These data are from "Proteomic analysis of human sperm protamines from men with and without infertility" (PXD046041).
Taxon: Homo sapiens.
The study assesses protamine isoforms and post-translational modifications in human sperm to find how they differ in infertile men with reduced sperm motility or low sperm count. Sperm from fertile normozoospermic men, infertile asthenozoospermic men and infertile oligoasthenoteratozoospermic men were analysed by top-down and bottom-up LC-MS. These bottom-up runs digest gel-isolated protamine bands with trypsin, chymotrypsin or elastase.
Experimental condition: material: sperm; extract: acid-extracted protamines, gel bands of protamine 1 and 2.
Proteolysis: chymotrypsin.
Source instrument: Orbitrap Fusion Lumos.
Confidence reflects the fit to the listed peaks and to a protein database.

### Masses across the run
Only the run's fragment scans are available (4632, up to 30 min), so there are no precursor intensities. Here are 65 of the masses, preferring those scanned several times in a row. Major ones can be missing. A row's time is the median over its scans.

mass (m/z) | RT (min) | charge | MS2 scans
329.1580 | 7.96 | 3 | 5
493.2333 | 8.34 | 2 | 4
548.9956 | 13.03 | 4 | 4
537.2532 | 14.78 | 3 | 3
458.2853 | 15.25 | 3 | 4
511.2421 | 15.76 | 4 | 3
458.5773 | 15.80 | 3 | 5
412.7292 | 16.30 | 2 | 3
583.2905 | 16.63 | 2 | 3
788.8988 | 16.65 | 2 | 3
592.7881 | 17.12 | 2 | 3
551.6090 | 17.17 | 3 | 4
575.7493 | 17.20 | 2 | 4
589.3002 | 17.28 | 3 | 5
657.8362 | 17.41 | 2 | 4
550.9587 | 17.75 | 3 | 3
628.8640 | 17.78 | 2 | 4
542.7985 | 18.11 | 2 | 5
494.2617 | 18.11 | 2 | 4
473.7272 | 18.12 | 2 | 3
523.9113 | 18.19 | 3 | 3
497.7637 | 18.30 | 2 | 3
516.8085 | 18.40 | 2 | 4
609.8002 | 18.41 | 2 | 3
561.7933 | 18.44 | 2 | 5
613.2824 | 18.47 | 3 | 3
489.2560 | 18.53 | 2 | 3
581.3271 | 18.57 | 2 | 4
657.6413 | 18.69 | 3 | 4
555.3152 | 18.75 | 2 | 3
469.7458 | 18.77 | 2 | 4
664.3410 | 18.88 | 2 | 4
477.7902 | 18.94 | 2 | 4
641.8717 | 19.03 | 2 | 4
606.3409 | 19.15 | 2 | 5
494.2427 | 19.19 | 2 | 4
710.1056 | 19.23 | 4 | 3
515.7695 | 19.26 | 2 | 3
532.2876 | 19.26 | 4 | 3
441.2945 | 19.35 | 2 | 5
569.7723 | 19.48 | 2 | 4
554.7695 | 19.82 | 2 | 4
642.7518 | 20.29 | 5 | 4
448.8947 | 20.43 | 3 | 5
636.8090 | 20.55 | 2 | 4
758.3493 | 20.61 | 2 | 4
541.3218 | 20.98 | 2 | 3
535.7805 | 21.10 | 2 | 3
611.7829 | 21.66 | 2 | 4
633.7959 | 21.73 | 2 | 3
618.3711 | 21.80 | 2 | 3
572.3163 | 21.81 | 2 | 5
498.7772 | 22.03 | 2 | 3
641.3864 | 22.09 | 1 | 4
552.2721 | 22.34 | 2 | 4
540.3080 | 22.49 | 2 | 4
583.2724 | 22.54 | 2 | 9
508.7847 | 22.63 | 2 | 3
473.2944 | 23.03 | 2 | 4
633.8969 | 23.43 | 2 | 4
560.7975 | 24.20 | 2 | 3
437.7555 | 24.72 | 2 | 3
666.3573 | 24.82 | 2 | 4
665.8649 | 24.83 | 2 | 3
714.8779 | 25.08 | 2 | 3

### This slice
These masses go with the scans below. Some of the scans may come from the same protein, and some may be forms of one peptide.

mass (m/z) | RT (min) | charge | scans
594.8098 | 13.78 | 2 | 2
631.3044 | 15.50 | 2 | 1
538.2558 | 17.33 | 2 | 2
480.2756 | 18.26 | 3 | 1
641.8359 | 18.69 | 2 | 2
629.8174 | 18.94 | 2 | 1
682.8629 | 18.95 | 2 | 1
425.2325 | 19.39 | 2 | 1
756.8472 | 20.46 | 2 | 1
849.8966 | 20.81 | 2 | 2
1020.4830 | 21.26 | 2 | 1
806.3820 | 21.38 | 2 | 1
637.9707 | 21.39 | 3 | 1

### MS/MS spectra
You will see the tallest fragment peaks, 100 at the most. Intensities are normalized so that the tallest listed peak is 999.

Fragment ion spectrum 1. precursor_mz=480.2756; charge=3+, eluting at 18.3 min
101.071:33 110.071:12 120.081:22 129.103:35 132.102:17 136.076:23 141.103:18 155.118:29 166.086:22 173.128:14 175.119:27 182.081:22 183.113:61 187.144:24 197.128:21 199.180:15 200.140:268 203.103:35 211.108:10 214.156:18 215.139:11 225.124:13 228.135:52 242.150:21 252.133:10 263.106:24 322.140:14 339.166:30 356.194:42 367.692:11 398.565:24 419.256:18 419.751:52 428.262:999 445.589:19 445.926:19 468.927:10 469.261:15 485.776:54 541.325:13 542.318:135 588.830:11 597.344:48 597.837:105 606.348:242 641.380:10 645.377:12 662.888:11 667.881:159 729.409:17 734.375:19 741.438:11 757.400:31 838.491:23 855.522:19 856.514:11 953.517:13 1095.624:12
Possible sequences: {"NLQIDPSIQRVR": "firm, 99%"}
Peak annotations: y1 (175.119), y7 (855.522), y7(2+) (428.262), y8(2+) (485.776), y9(2+) (542.318), y10(2+) (606.348), y11(2+) (662.888), b2 (228.135), b3 (356.194), y4-NH3 (541.325), y6-NH3 (741.438), y7-NH3 (838.491), y7-H2O(2+) (419.256), y7-NH3(2+) (419.751), y8-NH3 (953.517), y10-H2O(2+) (597.344), y10-NH3(2+) (597.837), b2-NH3 (211.108), b3-NH3 (339.166), a2 (200.140), int(LQ-CO) (214.156), int(LQ) (242.150), imm Q (101.071)

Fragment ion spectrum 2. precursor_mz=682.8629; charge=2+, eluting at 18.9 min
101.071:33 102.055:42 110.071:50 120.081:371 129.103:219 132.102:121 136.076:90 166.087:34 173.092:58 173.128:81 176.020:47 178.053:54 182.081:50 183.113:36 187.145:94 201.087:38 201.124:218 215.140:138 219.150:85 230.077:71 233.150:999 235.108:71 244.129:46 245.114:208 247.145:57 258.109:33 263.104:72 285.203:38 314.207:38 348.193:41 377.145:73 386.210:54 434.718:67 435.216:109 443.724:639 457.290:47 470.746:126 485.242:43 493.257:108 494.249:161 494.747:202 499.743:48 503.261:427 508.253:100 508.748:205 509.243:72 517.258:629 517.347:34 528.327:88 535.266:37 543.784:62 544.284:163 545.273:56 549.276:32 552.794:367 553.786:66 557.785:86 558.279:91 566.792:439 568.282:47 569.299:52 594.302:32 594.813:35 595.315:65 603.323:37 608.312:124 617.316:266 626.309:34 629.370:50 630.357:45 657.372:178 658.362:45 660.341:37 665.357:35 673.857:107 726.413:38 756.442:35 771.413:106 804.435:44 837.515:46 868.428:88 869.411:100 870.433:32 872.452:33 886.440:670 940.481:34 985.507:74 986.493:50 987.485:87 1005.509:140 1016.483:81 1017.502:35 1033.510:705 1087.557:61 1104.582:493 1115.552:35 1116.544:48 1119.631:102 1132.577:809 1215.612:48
Possible sequences: {"KRTAAENDFVTL": "firm, 99%"}
Peak annotations: y1 (132.102), y2 (233.150), b2 (285.203), b4 (457.290), b5 (528.327), b6 (657.372), b7 (771.413), b7(2+) (386.210), b8 (886.440), b8(2+) (443.724), b9 (1033.510), b9(2+) (517.258), b10 (1132.577), b10(2+) (566.792), b11(2+) (617.316), y2-H2O (215.140), y3-H2O (314.207), b8-H2O (868.428), b8-NH3 (869.411), b8-H2O(2+) (434.718), b9-NH3 (1016.483), b9-H2O(2+) (508.253), b9-NH3(2+) (508.748), b10-NH3 (1115.552), b10-H2O(2+) (557.785), b10-NH3(2+) (558.279), b11-H2O (1215.612), b11-H2O(2+) (608.312), a9 (1005.509), a10 (1104.582), prec-H2O(2+) (673.857), int(TA) (173.092), int(VT-CO) (173.128), int(VT-H2O) (183.113), int(AE) (201.087), int(VT) (201.124), int(FV-CO) (219.150), int(ND) (230.077), int(DF-CO) (235.108), int(TAA) (244.129), int(FV) (247.145), int(DF) (263.104), int(FVT) (348.193), int(NDF) (377.145), imm E (102.055), imm F (120.081)

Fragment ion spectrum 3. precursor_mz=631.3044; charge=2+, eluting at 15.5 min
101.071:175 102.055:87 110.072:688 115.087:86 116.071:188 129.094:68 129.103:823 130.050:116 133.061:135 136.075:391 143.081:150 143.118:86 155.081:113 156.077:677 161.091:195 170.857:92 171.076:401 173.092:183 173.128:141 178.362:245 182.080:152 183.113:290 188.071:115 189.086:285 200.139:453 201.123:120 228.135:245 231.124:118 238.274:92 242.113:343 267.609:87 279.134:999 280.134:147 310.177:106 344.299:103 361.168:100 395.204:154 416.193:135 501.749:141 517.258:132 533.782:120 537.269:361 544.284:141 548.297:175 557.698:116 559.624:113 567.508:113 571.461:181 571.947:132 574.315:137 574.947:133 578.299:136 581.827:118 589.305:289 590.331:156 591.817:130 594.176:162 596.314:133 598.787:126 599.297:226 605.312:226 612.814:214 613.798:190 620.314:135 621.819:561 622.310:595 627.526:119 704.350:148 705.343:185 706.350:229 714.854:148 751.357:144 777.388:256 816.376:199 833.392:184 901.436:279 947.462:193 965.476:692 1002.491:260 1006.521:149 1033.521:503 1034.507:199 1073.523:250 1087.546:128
Possible sequences: {"STATDLEKHPY": "firm, 99%"}
Peak annotations: y1 (182.080), y2 (279.134), y3 (416.193), y4 (544.284), y7 (901.436), y8 (1002.491), y8(2+) (501.749), y9 (1073.523), y9(2+) (537.269), b2 (189.086), b4 (361.168), b2-H2O (171.076), b3-H2O (242.113), b9-H2O (965.476), a2 (161.091), prec-H2O(2+) (622.310), int(EKH) (395.204), imm E (102.055), imm H (110.072), imm Y (136.075)

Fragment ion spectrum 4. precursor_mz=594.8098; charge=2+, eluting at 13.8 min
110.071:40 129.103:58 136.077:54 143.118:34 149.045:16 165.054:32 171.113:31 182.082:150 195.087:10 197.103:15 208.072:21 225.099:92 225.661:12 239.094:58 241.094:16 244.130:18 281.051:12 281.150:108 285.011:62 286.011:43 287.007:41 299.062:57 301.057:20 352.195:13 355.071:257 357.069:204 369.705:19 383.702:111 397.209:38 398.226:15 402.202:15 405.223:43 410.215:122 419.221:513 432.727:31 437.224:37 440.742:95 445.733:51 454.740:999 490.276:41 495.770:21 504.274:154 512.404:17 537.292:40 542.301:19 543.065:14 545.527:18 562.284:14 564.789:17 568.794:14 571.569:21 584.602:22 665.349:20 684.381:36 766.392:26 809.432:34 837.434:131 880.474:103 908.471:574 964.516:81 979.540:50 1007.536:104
Possible sequences: {"SHGRVGATAAVY": "firm, 99%"}
Peak annotations: y1 (182.082), y2 (281.150), y10 (964.516), b2 (225.099), b5 (537.292), b7 (665.349), b8 (766.392), b8(2+) (383.702), b9 (837.434), b9(2+) (419.221), b10 (908.471), b10(2+) (454.740), b11 (1007.536), b11(2+) (504.274), b9-H2O(2+) (410.215), b10-H2O(2+) (445.733), a2 (197.103), a10 (880.474), a11 (979.540), int(AV-CO) (143.118), int(AV) (171.113), int(HG) (195.087), int(ATA) (244.130), imm H (110.071), imm Y (136.077)

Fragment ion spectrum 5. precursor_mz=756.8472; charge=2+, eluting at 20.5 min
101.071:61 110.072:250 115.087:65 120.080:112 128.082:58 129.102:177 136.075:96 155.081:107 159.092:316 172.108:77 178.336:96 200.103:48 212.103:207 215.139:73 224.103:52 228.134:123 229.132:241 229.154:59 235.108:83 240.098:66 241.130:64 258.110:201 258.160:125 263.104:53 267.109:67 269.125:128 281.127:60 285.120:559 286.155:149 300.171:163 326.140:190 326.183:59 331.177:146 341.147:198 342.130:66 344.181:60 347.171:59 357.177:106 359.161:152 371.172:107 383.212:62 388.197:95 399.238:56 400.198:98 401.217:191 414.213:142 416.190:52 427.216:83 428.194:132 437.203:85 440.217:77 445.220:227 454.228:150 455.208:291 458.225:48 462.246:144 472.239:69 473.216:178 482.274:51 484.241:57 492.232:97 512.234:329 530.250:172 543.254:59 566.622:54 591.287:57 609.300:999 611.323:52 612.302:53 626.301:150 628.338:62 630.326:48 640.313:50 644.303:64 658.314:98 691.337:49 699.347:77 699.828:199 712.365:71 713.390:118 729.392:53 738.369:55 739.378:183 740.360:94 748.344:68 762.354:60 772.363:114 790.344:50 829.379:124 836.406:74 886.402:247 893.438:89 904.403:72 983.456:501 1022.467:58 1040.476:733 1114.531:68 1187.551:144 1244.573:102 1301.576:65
Possible sequences: {"GGPGGFGPGGYPGGIHE": "firm, 99%"}
Peak annotations: y2 (285.120), y6 (609.300), y7 (772.363), y8 (829.379), y9 (886.402), y10 (983.456), y10(2+) (492.232), y11 (1040.476), y12 (1187.551), y13 (1244.573), y14 (1301.576), y15(2+) (699.828), b3 (212.103), b4 (269.125), b5 (326.140), b6 (473.216), b11 (904.403), y2-H2O (267.109), y6-H2O (591.287), y11-H2O (1022.467), b6-H2O (455.208), b7-H2O (512.234), a4 (241.130), a6 (445.220), prec-NH3(2+) (748.344), int(GP) (155.081), int(GGI) (228.134), int(PGGFG) (416.190), int(PGGIH) (462.246), imm H (110.072), imm F (120.080), imm Y (136.075)

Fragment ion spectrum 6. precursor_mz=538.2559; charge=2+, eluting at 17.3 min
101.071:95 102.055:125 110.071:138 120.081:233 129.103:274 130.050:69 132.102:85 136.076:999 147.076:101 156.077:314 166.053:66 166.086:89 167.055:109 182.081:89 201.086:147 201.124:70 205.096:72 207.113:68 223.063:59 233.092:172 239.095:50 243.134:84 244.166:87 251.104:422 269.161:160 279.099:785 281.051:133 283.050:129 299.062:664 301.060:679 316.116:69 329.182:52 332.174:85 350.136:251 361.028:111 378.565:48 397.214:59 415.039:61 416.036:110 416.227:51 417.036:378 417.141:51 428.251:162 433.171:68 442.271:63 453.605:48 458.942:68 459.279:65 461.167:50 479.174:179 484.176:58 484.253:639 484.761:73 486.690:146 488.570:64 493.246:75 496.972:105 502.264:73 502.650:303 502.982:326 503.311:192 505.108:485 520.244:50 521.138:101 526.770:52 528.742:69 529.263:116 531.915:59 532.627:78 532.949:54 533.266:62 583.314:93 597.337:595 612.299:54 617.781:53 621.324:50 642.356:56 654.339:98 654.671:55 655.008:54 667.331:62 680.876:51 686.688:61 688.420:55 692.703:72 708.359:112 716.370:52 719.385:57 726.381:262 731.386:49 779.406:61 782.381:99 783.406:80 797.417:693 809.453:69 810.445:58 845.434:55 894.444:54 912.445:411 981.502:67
Possible sequences: {"YDAEISQIH": "firm, 99%"}
Peak annotations: y1 (156.077), y2 (269.161), y4 (484.253), y5 (597.337), y6 (726.381), y7 (797.417), y8 (912.445), b2 (279.099), b3 (350.136), b4 (479.174), y7-H2O (779.406), b4-H2O (461.167), a2 (251.104), int(AE) (201.086), int(IS) (201.124), int(EI) (243.134), int(DAE) (316.116), int(ISQ) (329.182), imm Q (101.071), imm E (102.055), imm H (110.071), imm Y (136.076)

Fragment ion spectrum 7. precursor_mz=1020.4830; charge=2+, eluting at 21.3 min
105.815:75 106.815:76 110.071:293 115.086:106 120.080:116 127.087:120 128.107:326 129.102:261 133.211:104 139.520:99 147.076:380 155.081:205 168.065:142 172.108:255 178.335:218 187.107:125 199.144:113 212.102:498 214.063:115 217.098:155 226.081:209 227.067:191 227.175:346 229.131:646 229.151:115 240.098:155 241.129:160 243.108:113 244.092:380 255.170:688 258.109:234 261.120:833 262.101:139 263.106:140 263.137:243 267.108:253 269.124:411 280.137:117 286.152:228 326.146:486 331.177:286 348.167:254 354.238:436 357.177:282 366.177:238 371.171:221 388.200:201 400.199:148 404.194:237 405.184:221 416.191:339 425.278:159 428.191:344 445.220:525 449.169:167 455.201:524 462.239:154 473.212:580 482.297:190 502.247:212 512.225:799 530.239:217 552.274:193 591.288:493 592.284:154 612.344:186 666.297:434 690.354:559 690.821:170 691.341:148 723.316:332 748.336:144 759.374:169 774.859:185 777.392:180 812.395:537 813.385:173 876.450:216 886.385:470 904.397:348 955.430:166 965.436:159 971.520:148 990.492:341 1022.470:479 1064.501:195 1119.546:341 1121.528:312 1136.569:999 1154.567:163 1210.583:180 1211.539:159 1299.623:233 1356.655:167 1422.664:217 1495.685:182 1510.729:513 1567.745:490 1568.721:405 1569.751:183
Relative to scan 5, this peptide measures about 527.27 Da heavier. Shared peaks include scan 5's b3, b4, b5, b6 and b11. Shifted by that mass: that scan's y2 to 812.395 (y7 here), y6 to 1136.569 (y11 here), y7 to 1299.623 (y12 here), y8 to 1356.655 (y13 here), y10 to 1510.729 (y15 here).
Possible sequences: {"GGPGGFGPGGYPGGIHEVSVNQ": "firm, 99%"}
Peak annotations: y1 (147.076), y2 (261.120), y7 (812.395), y11 (1136.569), y12 (1299.623), y13 (1356.655), y15 (1510.729), y16 (1567.745), b3 (212.102), b4 (269.124), b5 (326.146), b6 (473.212), b7 (530.239), b11 (904.397), y2-H2O (243.108), y2-NH3 (244.092), y11-NH3 (1119.546), b6-H2O (455.201), b7-H2O (512.225), b9-H2O (666.297), b10-H2O (723.316), b11-H2O (886.385), b15-H2O (1210.583), a4 (241.129), a6 (445.220), int(HEV-H2O) (348.167), int(HEV) (366.177), int(PGGFG) (416.191), int(PGGIHE) (591.288), imm H (110.071), imm F (120.080)

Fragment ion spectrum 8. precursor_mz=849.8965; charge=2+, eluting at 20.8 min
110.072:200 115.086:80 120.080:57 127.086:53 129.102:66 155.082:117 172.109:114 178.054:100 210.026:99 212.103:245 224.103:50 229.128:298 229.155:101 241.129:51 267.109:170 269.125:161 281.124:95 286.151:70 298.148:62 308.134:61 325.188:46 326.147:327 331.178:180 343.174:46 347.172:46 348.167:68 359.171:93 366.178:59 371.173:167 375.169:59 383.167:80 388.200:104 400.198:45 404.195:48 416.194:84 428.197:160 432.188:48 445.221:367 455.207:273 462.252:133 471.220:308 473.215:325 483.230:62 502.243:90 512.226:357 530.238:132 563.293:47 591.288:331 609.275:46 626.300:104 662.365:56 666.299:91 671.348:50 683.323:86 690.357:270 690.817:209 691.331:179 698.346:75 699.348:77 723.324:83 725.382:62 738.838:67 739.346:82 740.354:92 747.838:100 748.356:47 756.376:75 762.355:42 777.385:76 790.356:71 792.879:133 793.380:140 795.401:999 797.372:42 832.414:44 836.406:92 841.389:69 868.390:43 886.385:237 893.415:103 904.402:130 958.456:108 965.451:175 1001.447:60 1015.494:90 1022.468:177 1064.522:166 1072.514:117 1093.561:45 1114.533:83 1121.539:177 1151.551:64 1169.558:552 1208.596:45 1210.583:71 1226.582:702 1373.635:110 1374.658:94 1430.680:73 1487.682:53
Compared with scan 5, this peptide measures about 186.10 Da heavier. The peaks in common include that scan's b3, b4, b5, b6 and b11. Shifted by that mass: that scan's y2 to 471.220 (y4 here), y6 to 795.401 (y8 here), y7 to 958.456 (y9 here), y8 to 1015.494 (y10 here), y9 to 1072.514 (y11 here).
Possible sequences: {"GGPGGFGPGGYPGGIHEVS": "firm, 99%"}
Peak annotations: y4 (471.220), y7 (698.346), y8 (795.401), y9 (958.456), y10 (1015.494), y11 (1072.514), y12 (1169.558), y13 (1226.582), y14 (1373.635), y15 (1430.680), y16 (1487.682), y17(2+) (792.879), b3 (212.103), b4 (269.125), b5 (326.147), b6 (473.215), b7 (530.238), b11 (904.402), b12 (1001.447), b16(2+) (683.323), b17(2+) (747.838), b18(2+) (797.372), y8-H2O (777.385), y12-H2O (1151.551), b5-H2O (308.134), b6-H2O (455.207), b7-H2O (512.226), b8-H2O (609.275), b9-H2O (666.299), b10-H2O (723.324), b11-H2O (886.385), b15-H2O (1210.583), b17-H2O(2+) (738.838), a4 (241.129), a6 (445.221), a7 (502.243), prec-NH3(2+) (841.389), int(GP-CO) (127.086), int(GP) (155.082), int(HE) (267.109), int(PGGI) (325.188), int(HEV-H2O) (348.167), int(PGGF) (359.171), int(HEV) (366.178), int(PGGY) (375.169), int(PGGFG) (416.194), int(PGGIHE) (591.288), imm H (110.072), imm F (120.080), b17-H2O(2+) M+1 (739.346), y17(2+) M+1 (793.380)

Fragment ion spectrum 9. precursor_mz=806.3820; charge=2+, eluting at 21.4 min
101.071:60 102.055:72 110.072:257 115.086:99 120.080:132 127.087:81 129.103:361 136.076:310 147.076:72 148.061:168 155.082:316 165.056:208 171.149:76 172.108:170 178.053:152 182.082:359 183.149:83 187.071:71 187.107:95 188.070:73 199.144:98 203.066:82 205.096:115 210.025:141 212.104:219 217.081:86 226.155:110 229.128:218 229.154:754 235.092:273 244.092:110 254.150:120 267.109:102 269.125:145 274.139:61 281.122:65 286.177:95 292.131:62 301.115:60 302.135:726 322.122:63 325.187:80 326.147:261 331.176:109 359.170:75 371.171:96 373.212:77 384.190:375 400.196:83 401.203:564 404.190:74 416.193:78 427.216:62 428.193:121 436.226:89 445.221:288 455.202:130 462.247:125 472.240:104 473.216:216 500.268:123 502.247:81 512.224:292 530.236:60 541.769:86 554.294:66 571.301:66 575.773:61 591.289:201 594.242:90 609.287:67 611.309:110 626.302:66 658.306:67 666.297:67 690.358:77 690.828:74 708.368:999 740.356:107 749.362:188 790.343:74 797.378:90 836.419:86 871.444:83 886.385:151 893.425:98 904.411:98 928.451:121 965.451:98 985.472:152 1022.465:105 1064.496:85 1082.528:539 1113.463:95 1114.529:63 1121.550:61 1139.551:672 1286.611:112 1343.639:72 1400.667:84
Relative to scan 8, the neutral mass is about 87.03 Da lighter. Shared peaks include that scan's b3, b4, b5, b6 and b7. Shifted by that mass: scan 8's y4 to 384.190 (y3 here), y7 to 611.309 (y6 here), y8 to 708.368 (y7 here), y9 to 871.444 (y8 here), y10 to 928.451 (y9 here).
Possible sequences: {"GGPGGFGPGGYPGGIHEV": "firm, 99%"}
Peak annotations: y3 (384.190), y5 (554.294), y6 (611.309), y7 (708.368), y8 (871.444), y9 (928.451), y10 (985.472), y11 (1082.528), y11(2+) (541.769), y12 (1139.551), y13 (1286.611), y14 (1343.639), y15 (1400.667), y16(2+) (749.362), b3 (212.104), b4 (269.125), b5 (326.147), b6 (473.216), b7 (530.236), y7-H2O (690.358), y12-H2O (1121.550), y16-H2O(2+) (740.356), b6-H2O (455.202), b7-H2O (512.224), b8-H2O (609.287), b9-H2O (666.297), b11-H2O (886.385), a6 (445.221), prec-H2O(2+) (797.378), int(GP-CO) (127.087), int(GP) (155.082), int(GF) (205.096), int(HE) (267.109), int(PGGI) (325.187), int(PGGF) (359.170), int(PGGFG) (416.193), int(PGGIH) (462.247), int(PGGIHE) (591.289), imm E (102.055), imm H (110.072), imm F (120.080), imm Y (136.076)

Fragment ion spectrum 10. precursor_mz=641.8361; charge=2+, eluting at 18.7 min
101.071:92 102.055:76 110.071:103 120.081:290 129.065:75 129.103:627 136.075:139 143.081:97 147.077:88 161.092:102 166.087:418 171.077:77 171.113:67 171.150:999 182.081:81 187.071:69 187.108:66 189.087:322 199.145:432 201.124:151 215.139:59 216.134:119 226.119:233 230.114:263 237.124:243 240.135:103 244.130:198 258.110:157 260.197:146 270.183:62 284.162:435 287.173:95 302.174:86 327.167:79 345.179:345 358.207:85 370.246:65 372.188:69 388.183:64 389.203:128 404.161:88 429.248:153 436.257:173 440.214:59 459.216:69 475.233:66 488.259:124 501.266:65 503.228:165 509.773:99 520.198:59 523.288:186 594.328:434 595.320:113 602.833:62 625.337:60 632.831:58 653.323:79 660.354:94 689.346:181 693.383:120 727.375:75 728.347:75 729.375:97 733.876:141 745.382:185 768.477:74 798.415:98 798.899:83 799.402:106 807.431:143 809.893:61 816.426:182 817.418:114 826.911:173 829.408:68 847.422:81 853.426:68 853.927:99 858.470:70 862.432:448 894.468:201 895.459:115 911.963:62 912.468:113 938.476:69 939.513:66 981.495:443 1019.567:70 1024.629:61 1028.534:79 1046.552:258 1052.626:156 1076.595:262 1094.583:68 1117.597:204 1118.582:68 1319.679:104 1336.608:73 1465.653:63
Possible sequences: {"STISSNVASKAAF": "firm, 99%"}
Peak annotations: y1 (166.087), y2 (237.124), y4 (436.257), y5 (523.288), y6 (594.328), y7 (693.383), y8 (807.431), y9 (894.468), y10 (981.495), y11 (1094.583), b2 (189.087), b3 (302.174), b4 (389.203), b7 (689.346), b9 (847.422), b10(2+) (488.259), b11 (1046.552), b12 (1117.597), b2-H2O (171.077), b3-H2O (284.162), b9-H2O (829.408), b11-H2O (1028.534), a2 (161.092), prec-H2O(2+) (632.831), int(ASK) (287.173), int(ASKA) (358.207), int(SNVA) (372.188), int(SSNV) (388.183), imm F (120.081)

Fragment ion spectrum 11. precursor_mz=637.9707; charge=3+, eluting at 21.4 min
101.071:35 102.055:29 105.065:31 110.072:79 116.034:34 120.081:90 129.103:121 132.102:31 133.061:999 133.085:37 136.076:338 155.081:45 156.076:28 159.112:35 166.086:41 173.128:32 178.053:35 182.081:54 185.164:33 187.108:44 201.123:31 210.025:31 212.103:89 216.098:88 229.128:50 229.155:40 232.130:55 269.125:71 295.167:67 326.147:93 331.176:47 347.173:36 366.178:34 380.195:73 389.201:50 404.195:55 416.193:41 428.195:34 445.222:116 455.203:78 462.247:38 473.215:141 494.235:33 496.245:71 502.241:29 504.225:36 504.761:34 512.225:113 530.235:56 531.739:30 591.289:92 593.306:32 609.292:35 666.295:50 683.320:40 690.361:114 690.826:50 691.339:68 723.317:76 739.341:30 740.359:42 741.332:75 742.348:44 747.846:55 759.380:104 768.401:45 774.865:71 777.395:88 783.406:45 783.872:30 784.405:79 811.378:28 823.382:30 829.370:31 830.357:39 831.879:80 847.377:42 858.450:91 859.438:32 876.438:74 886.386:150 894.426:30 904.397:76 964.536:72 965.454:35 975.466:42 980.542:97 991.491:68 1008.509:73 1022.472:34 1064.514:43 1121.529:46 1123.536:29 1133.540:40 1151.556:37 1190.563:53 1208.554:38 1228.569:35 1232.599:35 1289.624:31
Compared with scan 7, this peptide measures about 128.06 Da lighter. The peaks in common include that scan's b3, b4, b5, b6, b7 and b11. Shifted by that mass: that scan's y2 to 133.061 (y1 here), y11 to 1008.509 (y10 here).
Possible sequences: {"GGPGGFGPGGYPGGIHEVSVN": "firm, 99%"}
Peak annotations: y1 (133.061), y2 (232.130), y10 (1008.509), y10(2+) (504.761), b3 (212.103), b4 (269.125), b5 (326.147), b6 (473.215), b7 (530.235), b10 (741.332), b11 (904.397), b15 (1228.569), b16(2+) (683.320), b17(2+) (747.846), y1-NH3 (116.034), y9-NH3 (894.426), y10-NH3 (991.491), y10-NH3(2+) (496.245), b6-H2O (455.203), b7-H2O (512.225), b9-H2O (666.295), b10-H2O (723.317), b11-H2O (886.386), b19-H2O(2+) (831.879), a6 (445.222), a7 (502.241), int(GP) (155.081), int(VS-CO) (159.112), int(VS) (187.108), int(HEV) (366.178), int(IHE) (380.195), int(PGGFG) (416.193), int(PGGIH) (462.247), int(PGGIHE) (591.289), imm E (102.055), imm H (110.072), imm F (120.081), imm Y (136.076)

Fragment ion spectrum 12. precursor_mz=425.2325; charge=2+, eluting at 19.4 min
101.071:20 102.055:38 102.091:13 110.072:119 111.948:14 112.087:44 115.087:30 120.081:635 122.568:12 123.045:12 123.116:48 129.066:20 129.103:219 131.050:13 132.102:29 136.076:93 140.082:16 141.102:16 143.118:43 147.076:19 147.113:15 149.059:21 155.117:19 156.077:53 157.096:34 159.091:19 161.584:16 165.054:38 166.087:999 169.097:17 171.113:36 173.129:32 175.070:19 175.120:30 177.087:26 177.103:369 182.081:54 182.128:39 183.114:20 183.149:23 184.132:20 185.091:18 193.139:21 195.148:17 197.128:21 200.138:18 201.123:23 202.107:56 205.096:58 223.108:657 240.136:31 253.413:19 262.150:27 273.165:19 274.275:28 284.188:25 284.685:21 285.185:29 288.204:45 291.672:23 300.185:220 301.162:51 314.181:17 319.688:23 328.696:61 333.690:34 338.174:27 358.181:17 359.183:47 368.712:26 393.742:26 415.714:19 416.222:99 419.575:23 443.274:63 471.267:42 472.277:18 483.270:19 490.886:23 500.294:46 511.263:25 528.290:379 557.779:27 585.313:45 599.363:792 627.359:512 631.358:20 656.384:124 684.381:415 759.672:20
Possible sequences: {"SGRGLGVGF": "firm, 99%"}
Peak annotations: y1 (166.087), y2 (223.108), b3 (301.162), b4 (358.181), b5 (471.267), b6 (528.290), b7 (627.359), b7(2+) (314.181), b8 (684.381), y2-H2O (205.096), b6-NH3 (511.263), b8-H2O(2+) (333.690), a3 (273.165), a5 (443.274), a6 (500.294), a7 (599.363), a8 (656.384), int(GV-CO) (129.103), int(GL-CO) (143.118), int(GV) (157.096), int(GL) (171.113), imm R-NH3 (112.087), imm F (120.081)

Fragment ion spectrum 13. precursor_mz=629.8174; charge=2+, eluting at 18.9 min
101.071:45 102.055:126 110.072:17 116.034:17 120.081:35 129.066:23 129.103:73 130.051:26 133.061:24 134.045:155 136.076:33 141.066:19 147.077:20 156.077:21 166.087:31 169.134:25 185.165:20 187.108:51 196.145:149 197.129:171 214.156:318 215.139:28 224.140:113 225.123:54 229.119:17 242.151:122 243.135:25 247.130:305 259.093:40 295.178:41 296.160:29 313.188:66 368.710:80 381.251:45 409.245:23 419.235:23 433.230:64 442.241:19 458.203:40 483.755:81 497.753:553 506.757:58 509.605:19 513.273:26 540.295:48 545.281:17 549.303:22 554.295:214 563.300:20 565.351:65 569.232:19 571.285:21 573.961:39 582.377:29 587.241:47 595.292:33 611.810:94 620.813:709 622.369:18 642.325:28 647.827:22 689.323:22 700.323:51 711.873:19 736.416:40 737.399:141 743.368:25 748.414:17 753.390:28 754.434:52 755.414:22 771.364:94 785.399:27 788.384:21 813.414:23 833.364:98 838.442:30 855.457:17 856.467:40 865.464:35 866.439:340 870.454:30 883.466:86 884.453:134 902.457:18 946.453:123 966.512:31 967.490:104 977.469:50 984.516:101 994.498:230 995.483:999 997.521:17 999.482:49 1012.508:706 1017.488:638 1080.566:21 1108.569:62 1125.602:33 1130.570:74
Possible sequences: {"QLAIRGDEELD": "firm, 99%"}
Peak annotations: y1 (134.045), y2 (247.130), y7 (833.364), y8 (946.453), y9 (1017.488), y10 (1130.570), b2 (242.151), b3 (313.188), b5 (582.377), b8 (883.466), b8(2+) (442.241), b9 (1012.508), b9(2+) (506.757), b10 (1125.602), b10(2+) (563.300), y1-H2O (116.034), y2-H2O (229.119), y9-H2O (999.482), b2-H2O (224.140), b2-NH3 (225.123), b3-H2O (295.178), b3-NH3 (296.160), b4-NH3 (409.245), b5-NH3 (565.351), b6-NH3 (622.369), b7-H2O (736.416), b7-NH3 (737.399), b7-H2O(2+) (368.710), b8-H2O (865.464), b8-NH3 (866.439), b8-H2O(2+) (433.230), b9-H2O (994.498), b9-NH3 (995.483), b9-H2O(2+) (497.753), b10-NH3 (1108.569), b10-H2O(2+) (554.295), a1 (101.071), a2 (214.156), a9 (984.516), prec-H2O(2+) (620.813), int(EL-CO) (215.139), int(EL) (243.135), int(EE) (259.093), int(RGDE) (458.203), imm E (102.055)

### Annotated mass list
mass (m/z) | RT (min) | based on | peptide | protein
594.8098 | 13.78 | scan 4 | SHGRVGATAAVY | H2AZ1 (or a close relative)
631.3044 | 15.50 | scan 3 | STATDLEKHPY | HMGB4
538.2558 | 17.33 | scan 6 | YDAEISQIH | KRT2 (or a close relative), a contaminant
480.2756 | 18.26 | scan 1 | NLQIDPSIQRVR | KRT5 (or a close relative), a contaminant
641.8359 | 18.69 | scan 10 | STISSNVASKAAF | KRT2 (or a close relative), a contaminant
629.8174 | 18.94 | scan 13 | QLAIRGDEELD | H2AZ1 (or a close relative)
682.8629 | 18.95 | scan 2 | KRTAAENDFVTL | KRT2 (or a close relative), a contaminant
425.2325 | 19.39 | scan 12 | SGRGLGVGF | KRT5 (or a close relative), a contaminant
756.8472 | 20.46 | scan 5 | GGPGGFGPGGYPGGIHE | KRT2 (or a close relative), a contaminant
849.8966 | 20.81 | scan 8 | GGPGGFGPGGYPGGIHEVS | KRT2 (or a close relative), a contaminant
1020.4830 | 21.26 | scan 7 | GGPGGFGPGGYPGGIHEVSVNQ | KRT2 (or a close relative), a contaminant
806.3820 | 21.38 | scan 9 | GGPGGFGPGGYPGGIHEV | KRT2 (or a close relative), a contaminant
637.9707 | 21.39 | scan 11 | GGPGGFGPGGYPGGIHEVSVN | KRT2 (or a close relative), a contaminant

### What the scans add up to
- Scans 1 and 12: 2 peptides of Keratin, type II cytoskeletal 5 (KRT5, P13647), a common contaminant. These scans cover residues 154-165 and 557-565 of its 590 residues.
- Scans 2, 5, 6, 7, 8, 9, 10 and 11: 8 peptides of Keratin, type II cytoskeletal 2 epidermal (KRT2, P35908), a common contaminant. These scans cover residues 136-157, 274-285, 317-325 and 506-518 of its 639 residues.
- Scans 4 and 13: 2 peptides of Histone H2A.Z (H2AZ1, P0C0S5). These scans cover residues 43-54 and 88-98 of its 128 residues. Each could also come from a close relative.